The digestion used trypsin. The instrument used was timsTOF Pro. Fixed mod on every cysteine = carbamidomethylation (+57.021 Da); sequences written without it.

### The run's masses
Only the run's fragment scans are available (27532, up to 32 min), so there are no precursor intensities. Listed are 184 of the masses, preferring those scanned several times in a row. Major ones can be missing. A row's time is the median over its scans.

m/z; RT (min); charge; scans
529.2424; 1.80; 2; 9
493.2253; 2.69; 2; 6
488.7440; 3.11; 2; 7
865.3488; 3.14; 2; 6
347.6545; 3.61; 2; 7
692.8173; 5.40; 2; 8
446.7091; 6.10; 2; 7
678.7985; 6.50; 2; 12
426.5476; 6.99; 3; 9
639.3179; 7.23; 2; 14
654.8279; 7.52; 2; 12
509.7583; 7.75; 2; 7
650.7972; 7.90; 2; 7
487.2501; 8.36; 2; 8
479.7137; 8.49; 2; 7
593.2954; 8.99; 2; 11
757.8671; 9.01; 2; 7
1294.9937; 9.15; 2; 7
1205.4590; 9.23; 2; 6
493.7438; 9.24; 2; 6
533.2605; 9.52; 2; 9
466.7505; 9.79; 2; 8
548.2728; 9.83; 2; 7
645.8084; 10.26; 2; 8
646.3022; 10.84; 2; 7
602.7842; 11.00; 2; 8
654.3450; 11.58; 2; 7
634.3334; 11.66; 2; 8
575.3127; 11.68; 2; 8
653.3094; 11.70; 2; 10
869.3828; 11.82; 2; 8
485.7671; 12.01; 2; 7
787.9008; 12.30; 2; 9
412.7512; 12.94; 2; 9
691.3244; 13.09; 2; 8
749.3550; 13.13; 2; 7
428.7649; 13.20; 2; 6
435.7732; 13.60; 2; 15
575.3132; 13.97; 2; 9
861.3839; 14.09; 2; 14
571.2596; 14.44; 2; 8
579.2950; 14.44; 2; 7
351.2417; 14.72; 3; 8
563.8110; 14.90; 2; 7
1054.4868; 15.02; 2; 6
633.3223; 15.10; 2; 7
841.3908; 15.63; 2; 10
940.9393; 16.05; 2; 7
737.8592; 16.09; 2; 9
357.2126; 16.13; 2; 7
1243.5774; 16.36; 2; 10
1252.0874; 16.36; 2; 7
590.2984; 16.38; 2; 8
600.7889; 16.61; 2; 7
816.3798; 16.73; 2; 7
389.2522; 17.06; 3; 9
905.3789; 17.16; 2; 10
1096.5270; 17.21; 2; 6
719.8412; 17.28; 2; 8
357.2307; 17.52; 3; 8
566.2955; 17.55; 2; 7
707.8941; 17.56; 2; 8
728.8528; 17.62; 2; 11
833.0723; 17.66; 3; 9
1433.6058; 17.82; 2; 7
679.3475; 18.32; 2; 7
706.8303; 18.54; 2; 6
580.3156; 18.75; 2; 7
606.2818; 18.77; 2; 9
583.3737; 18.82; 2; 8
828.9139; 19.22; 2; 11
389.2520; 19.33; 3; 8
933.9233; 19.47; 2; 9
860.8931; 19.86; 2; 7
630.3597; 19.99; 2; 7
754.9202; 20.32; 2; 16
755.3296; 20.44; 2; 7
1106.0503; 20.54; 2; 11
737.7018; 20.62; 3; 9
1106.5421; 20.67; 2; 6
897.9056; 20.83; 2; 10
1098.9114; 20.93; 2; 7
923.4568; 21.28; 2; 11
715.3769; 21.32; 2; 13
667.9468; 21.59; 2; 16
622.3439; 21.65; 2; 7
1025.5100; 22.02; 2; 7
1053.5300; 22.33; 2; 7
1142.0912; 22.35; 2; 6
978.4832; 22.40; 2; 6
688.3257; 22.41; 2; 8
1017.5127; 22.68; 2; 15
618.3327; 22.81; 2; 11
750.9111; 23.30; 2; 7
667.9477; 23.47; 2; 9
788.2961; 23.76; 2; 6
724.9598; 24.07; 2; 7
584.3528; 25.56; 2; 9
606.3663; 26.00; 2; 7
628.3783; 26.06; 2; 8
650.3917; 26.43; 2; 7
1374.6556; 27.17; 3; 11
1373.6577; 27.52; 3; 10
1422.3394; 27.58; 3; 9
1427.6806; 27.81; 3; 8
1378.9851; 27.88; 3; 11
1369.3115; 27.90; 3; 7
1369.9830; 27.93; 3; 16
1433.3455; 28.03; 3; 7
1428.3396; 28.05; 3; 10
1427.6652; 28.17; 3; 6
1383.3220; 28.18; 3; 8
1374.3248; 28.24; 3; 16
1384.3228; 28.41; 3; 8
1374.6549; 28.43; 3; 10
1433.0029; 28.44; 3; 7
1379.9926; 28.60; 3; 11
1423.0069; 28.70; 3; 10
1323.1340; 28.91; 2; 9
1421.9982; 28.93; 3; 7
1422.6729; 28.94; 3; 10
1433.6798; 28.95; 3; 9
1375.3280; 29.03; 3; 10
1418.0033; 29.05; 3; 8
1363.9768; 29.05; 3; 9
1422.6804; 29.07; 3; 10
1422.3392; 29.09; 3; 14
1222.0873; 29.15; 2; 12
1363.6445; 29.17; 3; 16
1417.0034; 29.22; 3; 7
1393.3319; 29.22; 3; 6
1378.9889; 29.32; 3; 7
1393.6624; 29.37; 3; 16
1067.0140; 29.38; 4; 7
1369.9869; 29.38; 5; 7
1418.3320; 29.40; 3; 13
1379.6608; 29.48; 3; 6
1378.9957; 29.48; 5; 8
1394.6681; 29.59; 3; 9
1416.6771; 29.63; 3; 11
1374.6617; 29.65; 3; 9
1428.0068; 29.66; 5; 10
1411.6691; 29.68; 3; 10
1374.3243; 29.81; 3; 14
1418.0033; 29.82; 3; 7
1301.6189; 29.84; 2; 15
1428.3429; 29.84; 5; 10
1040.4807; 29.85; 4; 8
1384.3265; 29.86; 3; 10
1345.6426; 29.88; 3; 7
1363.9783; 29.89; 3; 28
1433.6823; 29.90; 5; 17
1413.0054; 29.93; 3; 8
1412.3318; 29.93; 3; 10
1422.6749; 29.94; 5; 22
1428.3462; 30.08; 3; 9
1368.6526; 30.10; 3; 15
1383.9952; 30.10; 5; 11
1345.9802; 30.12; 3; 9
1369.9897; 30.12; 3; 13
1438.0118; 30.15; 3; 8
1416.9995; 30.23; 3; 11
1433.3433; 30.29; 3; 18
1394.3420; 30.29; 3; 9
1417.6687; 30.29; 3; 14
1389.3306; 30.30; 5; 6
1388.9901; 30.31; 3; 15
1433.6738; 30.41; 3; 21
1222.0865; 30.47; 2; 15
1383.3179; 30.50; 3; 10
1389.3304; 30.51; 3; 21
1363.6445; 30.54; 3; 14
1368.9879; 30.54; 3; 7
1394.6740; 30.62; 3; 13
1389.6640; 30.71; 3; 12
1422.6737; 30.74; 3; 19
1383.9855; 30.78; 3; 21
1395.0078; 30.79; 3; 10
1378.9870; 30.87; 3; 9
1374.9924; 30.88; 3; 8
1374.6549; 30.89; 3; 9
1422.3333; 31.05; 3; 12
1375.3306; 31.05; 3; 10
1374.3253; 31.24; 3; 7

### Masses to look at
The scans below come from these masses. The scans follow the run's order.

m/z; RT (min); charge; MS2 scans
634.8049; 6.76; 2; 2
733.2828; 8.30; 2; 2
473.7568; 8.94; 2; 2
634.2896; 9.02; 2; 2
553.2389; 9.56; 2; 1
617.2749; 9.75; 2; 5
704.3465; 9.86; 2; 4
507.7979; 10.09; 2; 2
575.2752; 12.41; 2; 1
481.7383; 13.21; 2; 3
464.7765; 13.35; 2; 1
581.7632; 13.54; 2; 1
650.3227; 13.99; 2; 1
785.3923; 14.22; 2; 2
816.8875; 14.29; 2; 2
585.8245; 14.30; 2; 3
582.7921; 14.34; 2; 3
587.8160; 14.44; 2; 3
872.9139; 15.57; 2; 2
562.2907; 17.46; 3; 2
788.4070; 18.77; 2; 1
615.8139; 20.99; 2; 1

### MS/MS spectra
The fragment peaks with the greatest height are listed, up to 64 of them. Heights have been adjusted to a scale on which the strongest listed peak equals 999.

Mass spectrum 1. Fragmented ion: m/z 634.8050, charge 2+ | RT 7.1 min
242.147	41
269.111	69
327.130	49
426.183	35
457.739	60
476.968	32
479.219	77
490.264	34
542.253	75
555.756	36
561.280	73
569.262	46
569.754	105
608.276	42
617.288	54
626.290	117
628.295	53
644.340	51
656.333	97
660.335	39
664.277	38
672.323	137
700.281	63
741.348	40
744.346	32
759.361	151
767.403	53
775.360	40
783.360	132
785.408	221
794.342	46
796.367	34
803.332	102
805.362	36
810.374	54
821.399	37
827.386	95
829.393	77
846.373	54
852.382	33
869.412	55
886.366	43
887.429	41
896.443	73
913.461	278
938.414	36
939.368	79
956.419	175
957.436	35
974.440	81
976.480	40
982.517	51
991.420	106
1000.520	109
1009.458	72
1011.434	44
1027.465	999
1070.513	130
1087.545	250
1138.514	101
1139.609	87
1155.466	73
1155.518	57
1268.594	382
Fragment matches:
m/z 269.11: y2
m/z 827.39: y7
m/z 956.42: y8
m/z 1027.47: y9
m/z 1155.52: y10
m/z 242.15: b2
m/z 785.41: b7
m/z 913.46: b8
m/z 1000.52: b9
m/z 1087.55: b10
m/z 810.37: y7-NH3
m/z 938.41: y8-H2O
m/z 1009.46: y9-H2O
m/z 1138.51: y10-NH3
m/z 569.26: y10-H2O++
m/z 569.75: y10-NH3++
m/z 767.40: b7-H2O
m/z 896.44: b8-NH3
m/z 1070.51: b10-NH3
m/z 626.29: prec-NH3++
m/z 1268.59: prec
Call: IQAEKSQQSSY [0.99]

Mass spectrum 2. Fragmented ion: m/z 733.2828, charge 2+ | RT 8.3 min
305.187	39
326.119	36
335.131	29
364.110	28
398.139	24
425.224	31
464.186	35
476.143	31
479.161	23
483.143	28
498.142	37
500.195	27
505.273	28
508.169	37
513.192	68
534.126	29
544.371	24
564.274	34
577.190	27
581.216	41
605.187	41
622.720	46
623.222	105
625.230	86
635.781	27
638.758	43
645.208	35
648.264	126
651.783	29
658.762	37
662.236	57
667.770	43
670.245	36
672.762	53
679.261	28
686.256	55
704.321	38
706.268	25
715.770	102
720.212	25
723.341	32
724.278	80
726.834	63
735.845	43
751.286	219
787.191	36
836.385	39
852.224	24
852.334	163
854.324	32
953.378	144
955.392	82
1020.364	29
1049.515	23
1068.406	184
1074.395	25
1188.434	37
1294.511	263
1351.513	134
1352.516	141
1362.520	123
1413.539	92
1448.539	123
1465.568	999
Fragment matches:
m/z 623.22: y5
m/z 751.29: y6
m/z 852.33: y7
m/z 953.38: y8
m/z 1068.41: y9
m/z 1294.51: y11
m/z 1351.51: y12
m/z 513.19: b5
m/z 1188.43: b11
m/z 638.76: y11-H2O++
m/z 724.28: prec-H2O++
m/z 1465.57: prec
m/z 1352.52: y12 M+1
Call: NGPEDTTQDDDMK [0.99]

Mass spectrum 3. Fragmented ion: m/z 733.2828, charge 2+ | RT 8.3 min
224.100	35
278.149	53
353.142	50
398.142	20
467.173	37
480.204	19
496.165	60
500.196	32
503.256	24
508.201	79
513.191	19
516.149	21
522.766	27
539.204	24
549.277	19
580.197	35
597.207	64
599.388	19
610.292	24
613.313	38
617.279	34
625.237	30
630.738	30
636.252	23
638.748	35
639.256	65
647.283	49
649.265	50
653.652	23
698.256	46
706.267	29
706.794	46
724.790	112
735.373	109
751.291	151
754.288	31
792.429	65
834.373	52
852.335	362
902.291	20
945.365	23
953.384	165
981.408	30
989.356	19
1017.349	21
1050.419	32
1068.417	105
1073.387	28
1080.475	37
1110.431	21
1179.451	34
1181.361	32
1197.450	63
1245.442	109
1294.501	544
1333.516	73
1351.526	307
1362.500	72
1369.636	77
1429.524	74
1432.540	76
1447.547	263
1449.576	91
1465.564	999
The same precursor as scan 2 and at about the same time. Shared peaks include scan 2's b5, y6, y7, y8, y9, y11 and y12.
Fragment matches:
m/z 278.15: y2
m/z 508.20: y4
m/z 751.29: y6
m/z 852.34: y7
m/z 953.38: y8
m/z 1068.42: y9
m/z 1197.45: y10
m/z 1294.50: y11
m/z 1351.53: y12
m/z 513.19: b5
m/z 1073.39: b10
m/z 1179.45: y10-H2O
m/z 638.75: y11-H2O++
m/z 1333.52: y12-H2O
m/z 496.17: b5-NH3
m/z 597.21: b6-NH3
m/z 698.26: b7-NH3
m/z 1465.56: prec
Call: NGPEDTTQDDDMK [0.99]

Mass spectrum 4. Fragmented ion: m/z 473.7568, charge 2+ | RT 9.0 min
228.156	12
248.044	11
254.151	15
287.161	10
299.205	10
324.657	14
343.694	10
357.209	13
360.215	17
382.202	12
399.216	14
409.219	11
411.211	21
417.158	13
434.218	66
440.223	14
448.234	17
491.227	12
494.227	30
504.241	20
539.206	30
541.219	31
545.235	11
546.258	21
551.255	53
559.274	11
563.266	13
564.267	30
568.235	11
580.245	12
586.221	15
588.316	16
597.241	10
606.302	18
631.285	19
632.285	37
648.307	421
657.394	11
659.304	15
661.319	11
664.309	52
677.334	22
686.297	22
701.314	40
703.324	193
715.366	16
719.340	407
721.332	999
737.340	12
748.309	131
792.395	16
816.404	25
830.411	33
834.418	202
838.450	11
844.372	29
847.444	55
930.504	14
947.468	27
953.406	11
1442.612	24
Fragment matches:
m/z 494.23: y4
m/z 551.26: y5
m/z 648.31: y6
m/z 324.66: y6++
m/z 719.34: y7
m/z 847.44: y8
m/z 299.21: b3
m/z 631.29: y6-NH3
m/z 830.41: y8-NH3
Call: VKAPGFGDR [0.99]

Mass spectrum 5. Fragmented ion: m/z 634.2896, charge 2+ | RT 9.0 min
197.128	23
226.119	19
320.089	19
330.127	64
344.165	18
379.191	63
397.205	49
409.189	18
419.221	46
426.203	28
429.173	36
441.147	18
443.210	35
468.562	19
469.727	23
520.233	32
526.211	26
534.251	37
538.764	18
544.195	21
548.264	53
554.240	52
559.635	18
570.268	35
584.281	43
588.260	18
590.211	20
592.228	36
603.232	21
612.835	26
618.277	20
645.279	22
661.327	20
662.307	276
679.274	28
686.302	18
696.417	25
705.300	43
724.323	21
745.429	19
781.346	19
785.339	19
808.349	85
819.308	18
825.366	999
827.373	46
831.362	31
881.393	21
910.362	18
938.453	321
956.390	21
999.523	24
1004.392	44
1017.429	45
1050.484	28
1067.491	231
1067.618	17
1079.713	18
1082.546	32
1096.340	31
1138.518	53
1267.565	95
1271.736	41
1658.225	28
Fragment matches:
m/z 419.22: y4
m/z 548.26: y5
m/z 662.31: y6
m/z 825.37: y7
m/z 938.45: y8
m/z 469.73: y8++
m/z 1067.49: y9
m/z 534.25: y9++
m/z 1138.52: y10
m/z 330.13: b3
m/z 443.21: b4
m/z 645.28: y6-NH3
m/z 808.35: y7-NH3
m/z 588.26: b5-H2O
m/z 1267.57: prec
m/z 520.23: int. EIYN
Call: EAEIYNENASK [0.99]

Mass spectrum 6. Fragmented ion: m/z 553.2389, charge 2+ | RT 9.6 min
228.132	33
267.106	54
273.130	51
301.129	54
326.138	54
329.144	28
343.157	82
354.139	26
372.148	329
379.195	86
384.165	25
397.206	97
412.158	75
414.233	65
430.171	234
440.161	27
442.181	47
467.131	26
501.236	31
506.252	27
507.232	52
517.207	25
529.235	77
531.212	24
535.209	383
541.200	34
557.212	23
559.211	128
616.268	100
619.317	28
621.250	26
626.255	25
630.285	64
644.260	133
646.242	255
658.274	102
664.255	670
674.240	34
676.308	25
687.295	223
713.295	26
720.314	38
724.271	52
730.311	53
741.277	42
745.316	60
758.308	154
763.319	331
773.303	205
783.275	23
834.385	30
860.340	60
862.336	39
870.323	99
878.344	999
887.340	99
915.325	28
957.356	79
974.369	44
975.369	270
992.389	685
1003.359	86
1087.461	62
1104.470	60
Fragment matches:
m/z 372.15: y3
m/z 535.21: y4
m/z 664.26: y5
m/z 763.32: y6
m/z 878.34: y7
m/z 992.39: y8
m/z 228.13: b2
m/z 343.16: b3
m/z 354.14: y3-H2O
m/z 646.24: y5-H2O
m/z 860.34: y7-H2O
m/z 974.37: y8-H2O
m/z 975.37: y8-NH3
m/z 267.11: int. HE
m/z 273.13: int. YH-CO
m/z 301.13: int. YH
m/z 329.14: int. NDV
m/z 412.16: int. EYH-H2O
m/z 430.17: int. EYH
m/z 529.24: int. VEYH
m/z 559.21: int. EYHE
Call: LNDVEYHES [0.99]

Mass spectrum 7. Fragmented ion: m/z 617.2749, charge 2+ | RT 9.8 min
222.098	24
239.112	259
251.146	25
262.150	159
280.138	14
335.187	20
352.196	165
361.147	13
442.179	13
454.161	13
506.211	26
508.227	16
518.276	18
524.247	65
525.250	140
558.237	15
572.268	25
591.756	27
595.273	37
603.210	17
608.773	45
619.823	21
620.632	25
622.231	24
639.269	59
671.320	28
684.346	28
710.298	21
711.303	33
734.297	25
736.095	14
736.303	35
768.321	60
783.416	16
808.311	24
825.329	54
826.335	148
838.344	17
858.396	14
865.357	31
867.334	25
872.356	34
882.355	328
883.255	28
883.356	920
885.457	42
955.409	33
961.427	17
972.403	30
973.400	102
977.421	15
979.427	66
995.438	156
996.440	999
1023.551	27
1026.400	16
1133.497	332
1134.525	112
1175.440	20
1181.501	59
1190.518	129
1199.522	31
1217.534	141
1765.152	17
Fragment matches:
m/z 262.15: y2
m/z 524.25: y4
m/z 639.27: y5
m/z 768.32: y6
m/z 825.33: y7
m/z 882.36: y8
m/z 995.44: y9
m/z 239.11: b2
m/z 352.20: b3
m/z 595.27: b6
m/z 710.30: b7
m/z 972.40: b9
m/z 808.31: y7-NH3
m/z 977.42: y9-H2O
m/z 558.24: y10-NH3++
Call: THLGGEDFDSR [0.99]

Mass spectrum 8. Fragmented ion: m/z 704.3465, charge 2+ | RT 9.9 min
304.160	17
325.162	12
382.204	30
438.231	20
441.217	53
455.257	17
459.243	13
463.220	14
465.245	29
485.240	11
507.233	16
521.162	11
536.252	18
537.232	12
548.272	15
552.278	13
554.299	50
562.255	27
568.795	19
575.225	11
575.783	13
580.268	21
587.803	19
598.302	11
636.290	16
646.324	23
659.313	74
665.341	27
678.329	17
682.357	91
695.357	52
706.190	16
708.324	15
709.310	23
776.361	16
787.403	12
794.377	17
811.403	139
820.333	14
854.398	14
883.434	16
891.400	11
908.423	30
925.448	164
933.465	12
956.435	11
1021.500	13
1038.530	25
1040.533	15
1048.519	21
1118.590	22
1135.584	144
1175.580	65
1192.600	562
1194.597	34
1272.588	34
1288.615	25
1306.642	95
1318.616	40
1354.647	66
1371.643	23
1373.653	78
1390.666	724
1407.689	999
Fragment matches:
m/z 304.16: y2
m/z 441.22: y3
m/z 554.30: y4
m/z 682.36: y5
m/z 811.40: y6
m/z 925.45: y7
m/z 463.22: y7++
m/z 1038.53: y8
m/z 1135.58: y9
m/z 1192.60: y10
m/z 1306.64: y11
m/z 854.40: b8
m/z 665.34: y5-NH3
m/z 794.38: y6-NH3
m/z 908.42: y7-NH3
m/z 1021.50: y8-NH3
m/z 1175.58: y10-NH3
m/z 587.80: y10-H2O++
m/z 1288.62: y11-H2O
m/z 465.25: b5-H2O
m/z 580.27: b6-NH3
m/z 708.32: b7-H2O
m/z 709.31: b7-NH3
m/z 1407.69: prec
m/z 382.20: int. NGPL
Call: TNGPLNEQLHER [0.99]

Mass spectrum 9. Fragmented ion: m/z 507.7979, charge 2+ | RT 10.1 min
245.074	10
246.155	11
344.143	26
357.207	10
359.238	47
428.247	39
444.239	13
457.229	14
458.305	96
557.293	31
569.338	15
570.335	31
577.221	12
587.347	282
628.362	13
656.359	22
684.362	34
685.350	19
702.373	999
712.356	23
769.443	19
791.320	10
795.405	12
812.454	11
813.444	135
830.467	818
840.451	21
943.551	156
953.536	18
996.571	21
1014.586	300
Fragment matches:
m/z 246.16: y2
m/z 359.24: y3
m/z 458.31: y4
m/z 587.35: y5
m/z 702.37: y6
m/z 830.47: y7
m/z 943.55: y8
m/z 428.25: b4
m/z 557.29: b5
m/z 656.36: b6
m/z 769.44: b7
m/z 569.34: y5-H2O
m/z 684.36: y6-H2O
m/z 685.35: y6-NH3
m/z 812.45: y7-H2O
m/z 813.44: y7-NH3
m/z 628.36: a6
m/z 1014.59: prec
m/z 245.07: int. DE
m/z 344.14: int. DEV
m/z 457.23: int. DEVI
Call: ALKDEVIAR [0.99]

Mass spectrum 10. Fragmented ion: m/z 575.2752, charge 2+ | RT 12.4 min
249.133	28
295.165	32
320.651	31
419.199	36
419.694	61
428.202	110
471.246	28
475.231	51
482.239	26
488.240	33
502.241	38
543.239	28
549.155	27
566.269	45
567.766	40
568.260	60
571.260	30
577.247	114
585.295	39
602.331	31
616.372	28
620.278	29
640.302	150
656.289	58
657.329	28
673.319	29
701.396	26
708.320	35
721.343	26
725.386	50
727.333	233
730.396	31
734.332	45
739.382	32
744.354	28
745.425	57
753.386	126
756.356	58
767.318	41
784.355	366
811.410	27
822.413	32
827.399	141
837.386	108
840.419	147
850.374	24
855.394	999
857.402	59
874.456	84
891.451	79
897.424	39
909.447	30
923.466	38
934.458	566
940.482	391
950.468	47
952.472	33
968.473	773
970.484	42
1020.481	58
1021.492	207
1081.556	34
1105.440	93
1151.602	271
Fragment matches:
m/z 295.17: y2
m/z 934.46: y8
m/z 1021.49: y9
m/z 784.36: b8
m/z 855.39: b9
m/z 428.20: b9++
m/z 968.47: b10
m/z 502.24: y9-H2O++
m/z 837.39: b9-H2O
m/z 419.20: b9-H2O++
m/z 950.47: b10-H2O
m/z 756.36: a8
m/z 827.40: a9
m/z 940.48: a10
m/z 566.27: prec-H2O++
m/z 640.30: int. PDRAEA
Call: GASPDRAEALY [0.98]

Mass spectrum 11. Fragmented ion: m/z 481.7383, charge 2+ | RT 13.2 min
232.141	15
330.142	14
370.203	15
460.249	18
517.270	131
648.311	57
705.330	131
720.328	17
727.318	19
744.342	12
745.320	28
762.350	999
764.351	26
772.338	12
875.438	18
Fragment matches:
m/z 232.14: y2
m/z 460.25: y4
m/z 517.27: y5
m/z 648.31: y6
m/z 705.33: y7
m/z 762.35: y8
m/z 875.44: y9
m/z 330.14: y3-NH3
m/z 744.34: y8-H2O
m/z 745.32: y8-NH3
Call: SIGGMGLDGR [0.99]

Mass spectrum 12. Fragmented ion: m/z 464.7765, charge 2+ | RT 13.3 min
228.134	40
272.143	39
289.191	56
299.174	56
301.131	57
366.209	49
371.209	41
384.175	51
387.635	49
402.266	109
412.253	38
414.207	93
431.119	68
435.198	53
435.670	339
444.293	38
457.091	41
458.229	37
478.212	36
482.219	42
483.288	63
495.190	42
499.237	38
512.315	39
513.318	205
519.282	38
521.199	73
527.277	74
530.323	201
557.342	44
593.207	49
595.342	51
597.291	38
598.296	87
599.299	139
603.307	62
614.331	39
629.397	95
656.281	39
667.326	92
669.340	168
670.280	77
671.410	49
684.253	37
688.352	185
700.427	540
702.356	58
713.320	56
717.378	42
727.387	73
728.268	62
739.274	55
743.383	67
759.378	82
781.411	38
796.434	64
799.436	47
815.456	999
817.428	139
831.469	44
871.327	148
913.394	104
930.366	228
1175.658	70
Fragment matches:
m/z 402.27: y4
m/z 530.32: y5
m/z 629.40: y6
m/z 700.43: y7
m/z 815.46: y8
m/z 527.28: b5
m/z 412.25: int. AVQL
Call: IDAVQLAAK [0.50]; or IDAVQIAAK [0.50]
Mass alone cannot separate the I and L versions.

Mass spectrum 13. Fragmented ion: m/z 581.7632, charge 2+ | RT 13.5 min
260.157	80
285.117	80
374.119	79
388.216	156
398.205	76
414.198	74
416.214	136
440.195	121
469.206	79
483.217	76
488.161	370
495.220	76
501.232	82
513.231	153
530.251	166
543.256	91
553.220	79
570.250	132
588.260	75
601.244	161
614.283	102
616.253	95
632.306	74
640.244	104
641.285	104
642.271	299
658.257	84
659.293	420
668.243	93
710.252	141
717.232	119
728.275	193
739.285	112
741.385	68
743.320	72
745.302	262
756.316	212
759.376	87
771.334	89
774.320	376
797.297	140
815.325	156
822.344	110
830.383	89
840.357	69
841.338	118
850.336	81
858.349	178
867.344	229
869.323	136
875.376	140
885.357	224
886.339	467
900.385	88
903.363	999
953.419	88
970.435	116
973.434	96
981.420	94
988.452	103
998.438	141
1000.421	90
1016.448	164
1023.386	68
Fragment matches:
m/z 260.16: y2
m/z 416.21: b5
m/z 530.25: b6
m/z 659.29: b7
m/z 774.32: b8
m/z 903.36: b9
m/z 1016.45: b10
m/z 616.25: y5-NH3
m/z 900.39: y8-NH3
m/z 285.12: b4-H2O
m/z 398.21: b5-H2O
m/z 513.23: b6-NH3
m/z 641.29: b7-H2O
m/z 642.27: b7-NH3
m/z 756.32: b8-H2O
m/z 885.36: b9-H2O
m/z 886.34: b9-NH3
m/z 998.44: b10-H2O
m/z 388.22: a5
m/z 988.45: a10
m/z 374.12: int. EDE
m/z 414.20: int. GLNE
m/z 488.16: int. NEDE
Call: ASSGLNEDEIQ [0.99]

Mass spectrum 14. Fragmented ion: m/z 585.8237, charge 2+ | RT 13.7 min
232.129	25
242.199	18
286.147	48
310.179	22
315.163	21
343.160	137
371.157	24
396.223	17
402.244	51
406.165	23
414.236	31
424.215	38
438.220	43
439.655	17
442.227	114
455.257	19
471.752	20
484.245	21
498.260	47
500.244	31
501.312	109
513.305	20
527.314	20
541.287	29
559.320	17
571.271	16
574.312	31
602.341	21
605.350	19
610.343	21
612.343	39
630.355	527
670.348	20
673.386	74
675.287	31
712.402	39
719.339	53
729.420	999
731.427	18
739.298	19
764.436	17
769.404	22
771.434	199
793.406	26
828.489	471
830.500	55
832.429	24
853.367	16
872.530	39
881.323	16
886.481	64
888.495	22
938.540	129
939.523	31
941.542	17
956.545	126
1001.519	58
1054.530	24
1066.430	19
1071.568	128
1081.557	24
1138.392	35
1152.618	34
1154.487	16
Fragment matches:
m/z 402.24: y3
m/z 501.31: y4
m/z 630.36: y5
m/z 729.42: y6
m/z 828.49: y7
m/z 956.55: y8
m/z 1071.57: y9
m/z 343.16: b3
m/z 442.23: b4
m/z 769.40: b7
m/z 286.15: y2-NH3
m/z 612.34: y5-H2O
m/z 712.40: y6-NH3
m/z 938.54: y8-H2O
m/z 939.52: y8-NH3
m/z 424.22: b4-H2O
m/z 315.16: a3
Call: VDQVVEVVQR [0.99]

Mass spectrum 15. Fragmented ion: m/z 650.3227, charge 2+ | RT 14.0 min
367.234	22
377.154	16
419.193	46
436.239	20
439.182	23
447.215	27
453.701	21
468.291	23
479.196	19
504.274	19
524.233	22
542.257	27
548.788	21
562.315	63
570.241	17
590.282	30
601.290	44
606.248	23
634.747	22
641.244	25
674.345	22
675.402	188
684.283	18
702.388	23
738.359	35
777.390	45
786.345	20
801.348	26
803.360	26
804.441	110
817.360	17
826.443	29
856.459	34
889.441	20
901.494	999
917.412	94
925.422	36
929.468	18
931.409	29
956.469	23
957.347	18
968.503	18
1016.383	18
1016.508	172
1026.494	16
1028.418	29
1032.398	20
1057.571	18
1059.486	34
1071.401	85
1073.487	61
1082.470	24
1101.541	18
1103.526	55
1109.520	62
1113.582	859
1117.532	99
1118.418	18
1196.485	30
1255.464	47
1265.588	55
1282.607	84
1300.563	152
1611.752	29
Fragment matches:
m/z 562.32: y5
m/z 675.40: y6
m/z 804.44: y7
m/z 901.49: y8
m/z 1016.51: y9
m/z 1113.58: y10
m/z 439.18: int. EPDP
Call: GEPDPELNTSLK [0.99]

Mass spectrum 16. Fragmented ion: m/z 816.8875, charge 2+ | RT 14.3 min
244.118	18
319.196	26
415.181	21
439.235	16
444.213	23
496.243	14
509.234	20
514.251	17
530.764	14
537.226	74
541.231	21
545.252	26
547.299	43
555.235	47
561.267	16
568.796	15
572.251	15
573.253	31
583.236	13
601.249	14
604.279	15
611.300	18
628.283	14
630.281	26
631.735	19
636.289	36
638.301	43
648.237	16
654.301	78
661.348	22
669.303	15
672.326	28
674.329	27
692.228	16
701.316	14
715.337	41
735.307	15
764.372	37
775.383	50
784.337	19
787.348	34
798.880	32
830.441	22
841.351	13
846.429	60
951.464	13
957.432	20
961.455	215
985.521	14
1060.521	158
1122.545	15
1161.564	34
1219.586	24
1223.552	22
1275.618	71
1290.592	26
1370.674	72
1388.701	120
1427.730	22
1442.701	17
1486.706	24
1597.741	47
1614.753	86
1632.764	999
Fragment matches:
m/z 319.20: y3
m/z 547.30: y5
m/z 661.35: y6
m/z 775.38: y7
m/z 846.43: y8
m/z 961.46: y9
m/z 1060.52: y10
m/z 530.76: y10++
m/z 1161.56: y11
m/z 1275.62: y13
m/z 638.30: y13++
m/z 1388.70: y14
m/z 415.18: b4
m/z 573.25: b6
m/z 672.33: b7
m/z 787.35: b8
m/z 1370.67: y14-H2O
m/z 1486.71: y15-NH3
m/z 555.24: b6-H2O
m/z 654.30: b7-H2O
m/z 545.25: a6
m/z 1632.76: prec
Call: EDLGGTVDANNDITAK [0.99]

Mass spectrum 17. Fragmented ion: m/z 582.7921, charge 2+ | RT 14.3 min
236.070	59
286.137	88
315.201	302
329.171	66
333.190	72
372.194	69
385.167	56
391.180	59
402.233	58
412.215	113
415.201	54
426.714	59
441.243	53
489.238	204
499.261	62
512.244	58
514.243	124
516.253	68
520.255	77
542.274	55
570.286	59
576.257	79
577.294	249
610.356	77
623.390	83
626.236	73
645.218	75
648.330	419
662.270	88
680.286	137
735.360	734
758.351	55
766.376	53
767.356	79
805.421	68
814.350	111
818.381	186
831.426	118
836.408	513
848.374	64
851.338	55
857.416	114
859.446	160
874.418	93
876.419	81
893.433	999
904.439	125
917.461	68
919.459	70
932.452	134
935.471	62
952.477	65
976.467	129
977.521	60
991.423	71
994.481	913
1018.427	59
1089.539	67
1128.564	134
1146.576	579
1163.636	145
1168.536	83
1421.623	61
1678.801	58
Fragment matches:
m/z 315.20: y3
m/z 577.29: y5
m/z 648.33: y6
m/z 836.41: y8
m/z 893.43: y9
m/z 994.48: y10
m/z 735.36: b8
m/z 976.47: y10-H2O
m/z 1089.54: y11-H2O
m/z 412.22: b5-H2O
m/z 570.29: b7-H2O
Call: GLTGTSAFDPAK [0.99]

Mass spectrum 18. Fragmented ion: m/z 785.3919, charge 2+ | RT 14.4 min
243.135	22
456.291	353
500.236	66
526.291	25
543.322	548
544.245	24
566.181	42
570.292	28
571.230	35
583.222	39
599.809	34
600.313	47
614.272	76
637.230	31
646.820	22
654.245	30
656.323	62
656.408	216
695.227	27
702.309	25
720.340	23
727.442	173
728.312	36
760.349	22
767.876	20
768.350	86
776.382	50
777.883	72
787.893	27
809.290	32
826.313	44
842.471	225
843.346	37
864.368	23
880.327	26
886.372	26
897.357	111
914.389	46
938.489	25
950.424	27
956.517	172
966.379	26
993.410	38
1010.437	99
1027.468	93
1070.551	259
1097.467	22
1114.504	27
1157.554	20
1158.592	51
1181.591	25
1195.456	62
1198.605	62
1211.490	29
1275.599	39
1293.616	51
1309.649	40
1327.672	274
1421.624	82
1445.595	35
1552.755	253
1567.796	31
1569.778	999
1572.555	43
Fragment matches:
m/z 456.29: y4
m/z 543.32: y5
m/z 656.41: y6
m/z 727.44: y7
m/z 842.47: y8
m/z 956.52: y9
m/z 1070.55: y10
m/z 1198.61: y11
m/z 599.81: y11++
m/z 1327.67: y12
m/z 243.14: b2
m/z 500.24: b4
m/z 614.27: b5
m/z 728.31: b6
m/z 843.35: b7
m/z 914.39: b8
m/z 1027.47: b9
m/z 1114.50: b10
m/z 526.29: y5-NH3
m/z 938.49: y9-H2O
m/z 1181.59: y11-NH3
m/z 1309.65: y12-H2O
m/z 720.34: y13-NH3++
m/z 826.31: b7-NH3
m/z 897.36: b8-NH3
m/z 1010.44: b9-NH3
m/z 1097.47: b10-NH3
m/z 776.38: prec-H2O++
m/z 1569.78: prec
m/z 600.31: y11++ M+1
Call: LEEQNNDALSPAIR [0.99]

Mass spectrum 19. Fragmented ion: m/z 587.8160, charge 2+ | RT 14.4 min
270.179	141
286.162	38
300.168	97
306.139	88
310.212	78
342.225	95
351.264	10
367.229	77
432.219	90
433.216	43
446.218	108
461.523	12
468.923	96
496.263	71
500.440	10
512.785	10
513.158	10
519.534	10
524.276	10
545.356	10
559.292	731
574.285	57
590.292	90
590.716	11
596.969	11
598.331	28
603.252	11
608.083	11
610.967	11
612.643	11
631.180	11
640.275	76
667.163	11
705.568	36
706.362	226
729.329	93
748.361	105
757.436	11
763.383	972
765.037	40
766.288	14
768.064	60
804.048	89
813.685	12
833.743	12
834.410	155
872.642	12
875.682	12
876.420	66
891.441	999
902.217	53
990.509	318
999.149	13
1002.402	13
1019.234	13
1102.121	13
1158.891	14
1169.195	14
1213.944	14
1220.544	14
Fragment matches:
m/z 559.29: y6
m/z 706.36: y7
m/z 763.38: y8
m/z 891.44: y10
m/z 990.51: y11
m/z 598.33: b7-H2O
m/z 270.18: int. LVG
Call: ALVGAGFGAAGQR [0.99]

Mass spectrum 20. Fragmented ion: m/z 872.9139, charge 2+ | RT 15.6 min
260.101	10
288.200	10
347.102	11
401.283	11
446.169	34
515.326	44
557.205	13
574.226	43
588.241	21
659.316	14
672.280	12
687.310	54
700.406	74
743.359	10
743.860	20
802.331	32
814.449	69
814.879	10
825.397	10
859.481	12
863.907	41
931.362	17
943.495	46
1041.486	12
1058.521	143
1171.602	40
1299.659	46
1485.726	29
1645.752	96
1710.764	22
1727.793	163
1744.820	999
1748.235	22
Fragment matches:
m/z 288.20: y2
m/z 401.28: y3
m/z 515.33: y4
m/z 700.41: y6
m/z 814.45: y7
m/z 943.50: y8
m/z 1058.52: y9
m/z 1171.60: y10
m/z 1299.66: y11
m/z 1485.73: y13
m/z 743.36: y13++
m/z 1645.75: y14
m/z 446.17: b4
m/z 574.23: b5
m/z 687.31: b6
m/z 802.33: b7
m/z 1041.49: y9-NH3
m/z 557.21: b5-NH3
m/z 659.32: a6
m/z 863.91: prec-H2O++
m/z 1744.82: prec
m/z 347.10: int. CGE
Call: VCGEQLDENGQNLIR [0.99]

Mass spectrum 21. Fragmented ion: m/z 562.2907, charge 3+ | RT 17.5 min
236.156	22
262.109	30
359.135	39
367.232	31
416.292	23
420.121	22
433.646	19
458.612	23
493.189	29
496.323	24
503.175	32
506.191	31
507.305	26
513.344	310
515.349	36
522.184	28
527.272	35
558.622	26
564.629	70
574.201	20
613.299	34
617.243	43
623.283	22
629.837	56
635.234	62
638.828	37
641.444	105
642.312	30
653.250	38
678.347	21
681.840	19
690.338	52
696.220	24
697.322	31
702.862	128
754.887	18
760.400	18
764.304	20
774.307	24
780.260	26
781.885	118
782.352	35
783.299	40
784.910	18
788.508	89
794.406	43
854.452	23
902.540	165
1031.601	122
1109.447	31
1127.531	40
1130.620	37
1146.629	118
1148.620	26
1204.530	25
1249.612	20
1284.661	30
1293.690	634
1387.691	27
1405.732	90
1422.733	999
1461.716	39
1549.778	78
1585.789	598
Fragment matches:
m/z 416.29: y3
m/z 513.34: y4
m/z 641.44: y5
m/z 788.51: y6
m/z 902.54: y7
m/z 1031.60: y8
m/z 1146.63: y9
m/z 1293.69: y10
m/z 1422.73: y11
m/z 1585.79: y12
m/z 496.32: y4-NH3
m/z 507.31: y8-H2O++
m/z 638.83: y10-NH3++
m/z 1405.73: y11-NH3
m/z 702.86: y11-H2O++
Call: VYEFDENFKPLKR [0.99]

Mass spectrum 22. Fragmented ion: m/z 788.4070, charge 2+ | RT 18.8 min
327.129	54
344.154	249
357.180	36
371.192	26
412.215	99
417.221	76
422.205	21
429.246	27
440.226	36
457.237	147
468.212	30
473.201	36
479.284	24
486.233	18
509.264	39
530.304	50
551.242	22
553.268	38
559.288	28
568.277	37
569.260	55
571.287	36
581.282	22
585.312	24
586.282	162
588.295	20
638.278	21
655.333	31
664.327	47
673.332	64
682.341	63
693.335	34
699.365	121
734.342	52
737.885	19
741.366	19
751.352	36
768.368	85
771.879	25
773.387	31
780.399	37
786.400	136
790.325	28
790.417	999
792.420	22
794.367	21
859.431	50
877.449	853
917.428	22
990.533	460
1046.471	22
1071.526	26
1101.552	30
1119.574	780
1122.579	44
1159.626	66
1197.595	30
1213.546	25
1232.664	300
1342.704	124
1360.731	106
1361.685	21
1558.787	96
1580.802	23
Fragment matches:
m/z 417.22: y3
m/z 530.30: y4
m/z 790.42: y6
m/z 877.45: y7
m/z 990.53: y8
m/z 1119.57: y9
m/z 1232.66: y10
m/z 1360.73: y11
m/z 737.89: y12++
m/z 344.15: b3
m/z 457.24: b4
m/z 586.28: b5
m/z 699.37: b6
m/z 786.40: b7
m/z 773.39: y6-NH3
m/z 859.43: y7-H2O
m/z 1101.55: y9-H2O
m/z 1342.70: y11-H2O
m/z 327.13: b3-NH3
m/z 568.28: b5-H2O
m/z 569.26: b5-NH3
m/z 682.34: b6-NH3
m/z 429.25: a4
m/z 371.19: int. QIE
Call: TNQIELSPYLQNR [0.99]

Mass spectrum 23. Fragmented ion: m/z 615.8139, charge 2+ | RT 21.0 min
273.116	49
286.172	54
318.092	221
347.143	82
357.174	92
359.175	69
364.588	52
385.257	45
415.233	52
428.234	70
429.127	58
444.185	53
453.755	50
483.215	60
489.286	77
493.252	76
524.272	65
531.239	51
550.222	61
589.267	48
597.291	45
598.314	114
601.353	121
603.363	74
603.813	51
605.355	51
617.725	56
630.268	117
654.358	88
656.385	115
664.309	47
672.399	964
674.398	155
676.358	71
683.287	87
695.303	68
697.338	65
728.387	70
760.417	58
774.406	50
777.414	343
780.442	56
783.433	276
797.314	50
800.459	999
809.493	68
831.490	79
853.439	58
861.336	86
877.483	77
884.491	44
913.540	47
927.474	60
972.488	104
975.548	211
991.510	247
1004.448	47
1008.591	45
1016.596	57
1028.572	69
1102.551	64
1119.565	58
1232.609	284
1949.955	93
Fragment matches:
m/z 672.40: y6
m/z 800.46: y7
m/z 913.54: y8
m/z 1028.57: y9
m/z 318.09: b3
m/z 630.27: b6
m/z 927.47: b9
m/z 783.43: y7-NH3
m/z 357.17: int. DLQ
Call: SDDLQALLAER [0.99]

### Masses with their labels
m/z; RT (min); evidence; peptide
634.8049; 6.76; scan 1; IQAEKSQQSSY
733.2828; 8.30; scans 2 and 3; NGPEDTTQDDDMK
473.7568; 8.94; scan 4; VKAPGFGDR
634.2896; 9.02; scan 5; EAEIYNENASK
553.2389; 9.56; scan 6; LNDVEYHES
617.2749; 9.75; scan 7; THLGGEDFDSR
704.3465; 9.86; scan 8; TNGPLNEQLHER
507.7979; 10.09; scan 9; ALKDEVIAR
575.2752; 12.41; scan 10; GASPDRAEALY
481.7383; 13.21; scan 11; SIGGMGLDGR
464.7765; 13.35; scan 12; IDAVQLAAK (I or L uncertain)
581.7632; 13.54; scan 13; ASSGLNEDEIQ
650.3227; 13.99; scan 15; GEPDPELNTSLK
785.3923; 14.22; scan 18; LEEQNNDALSPAIR
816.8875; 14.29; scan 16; EDLGGTVDANNDITAK
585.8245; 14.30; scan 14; VDQVVEVVQR
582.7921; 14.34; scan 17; GLTGTSAFDPAK
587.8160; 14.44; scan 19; ALVGAGFGAAGQR
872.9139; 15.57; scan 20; VCGEQLDENGQNLIR
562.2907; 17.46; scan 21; VYEFDENFKPLKR
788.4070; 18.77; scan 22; TNQIELSPYLQNR
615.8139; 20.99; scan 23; SDDLQALLAER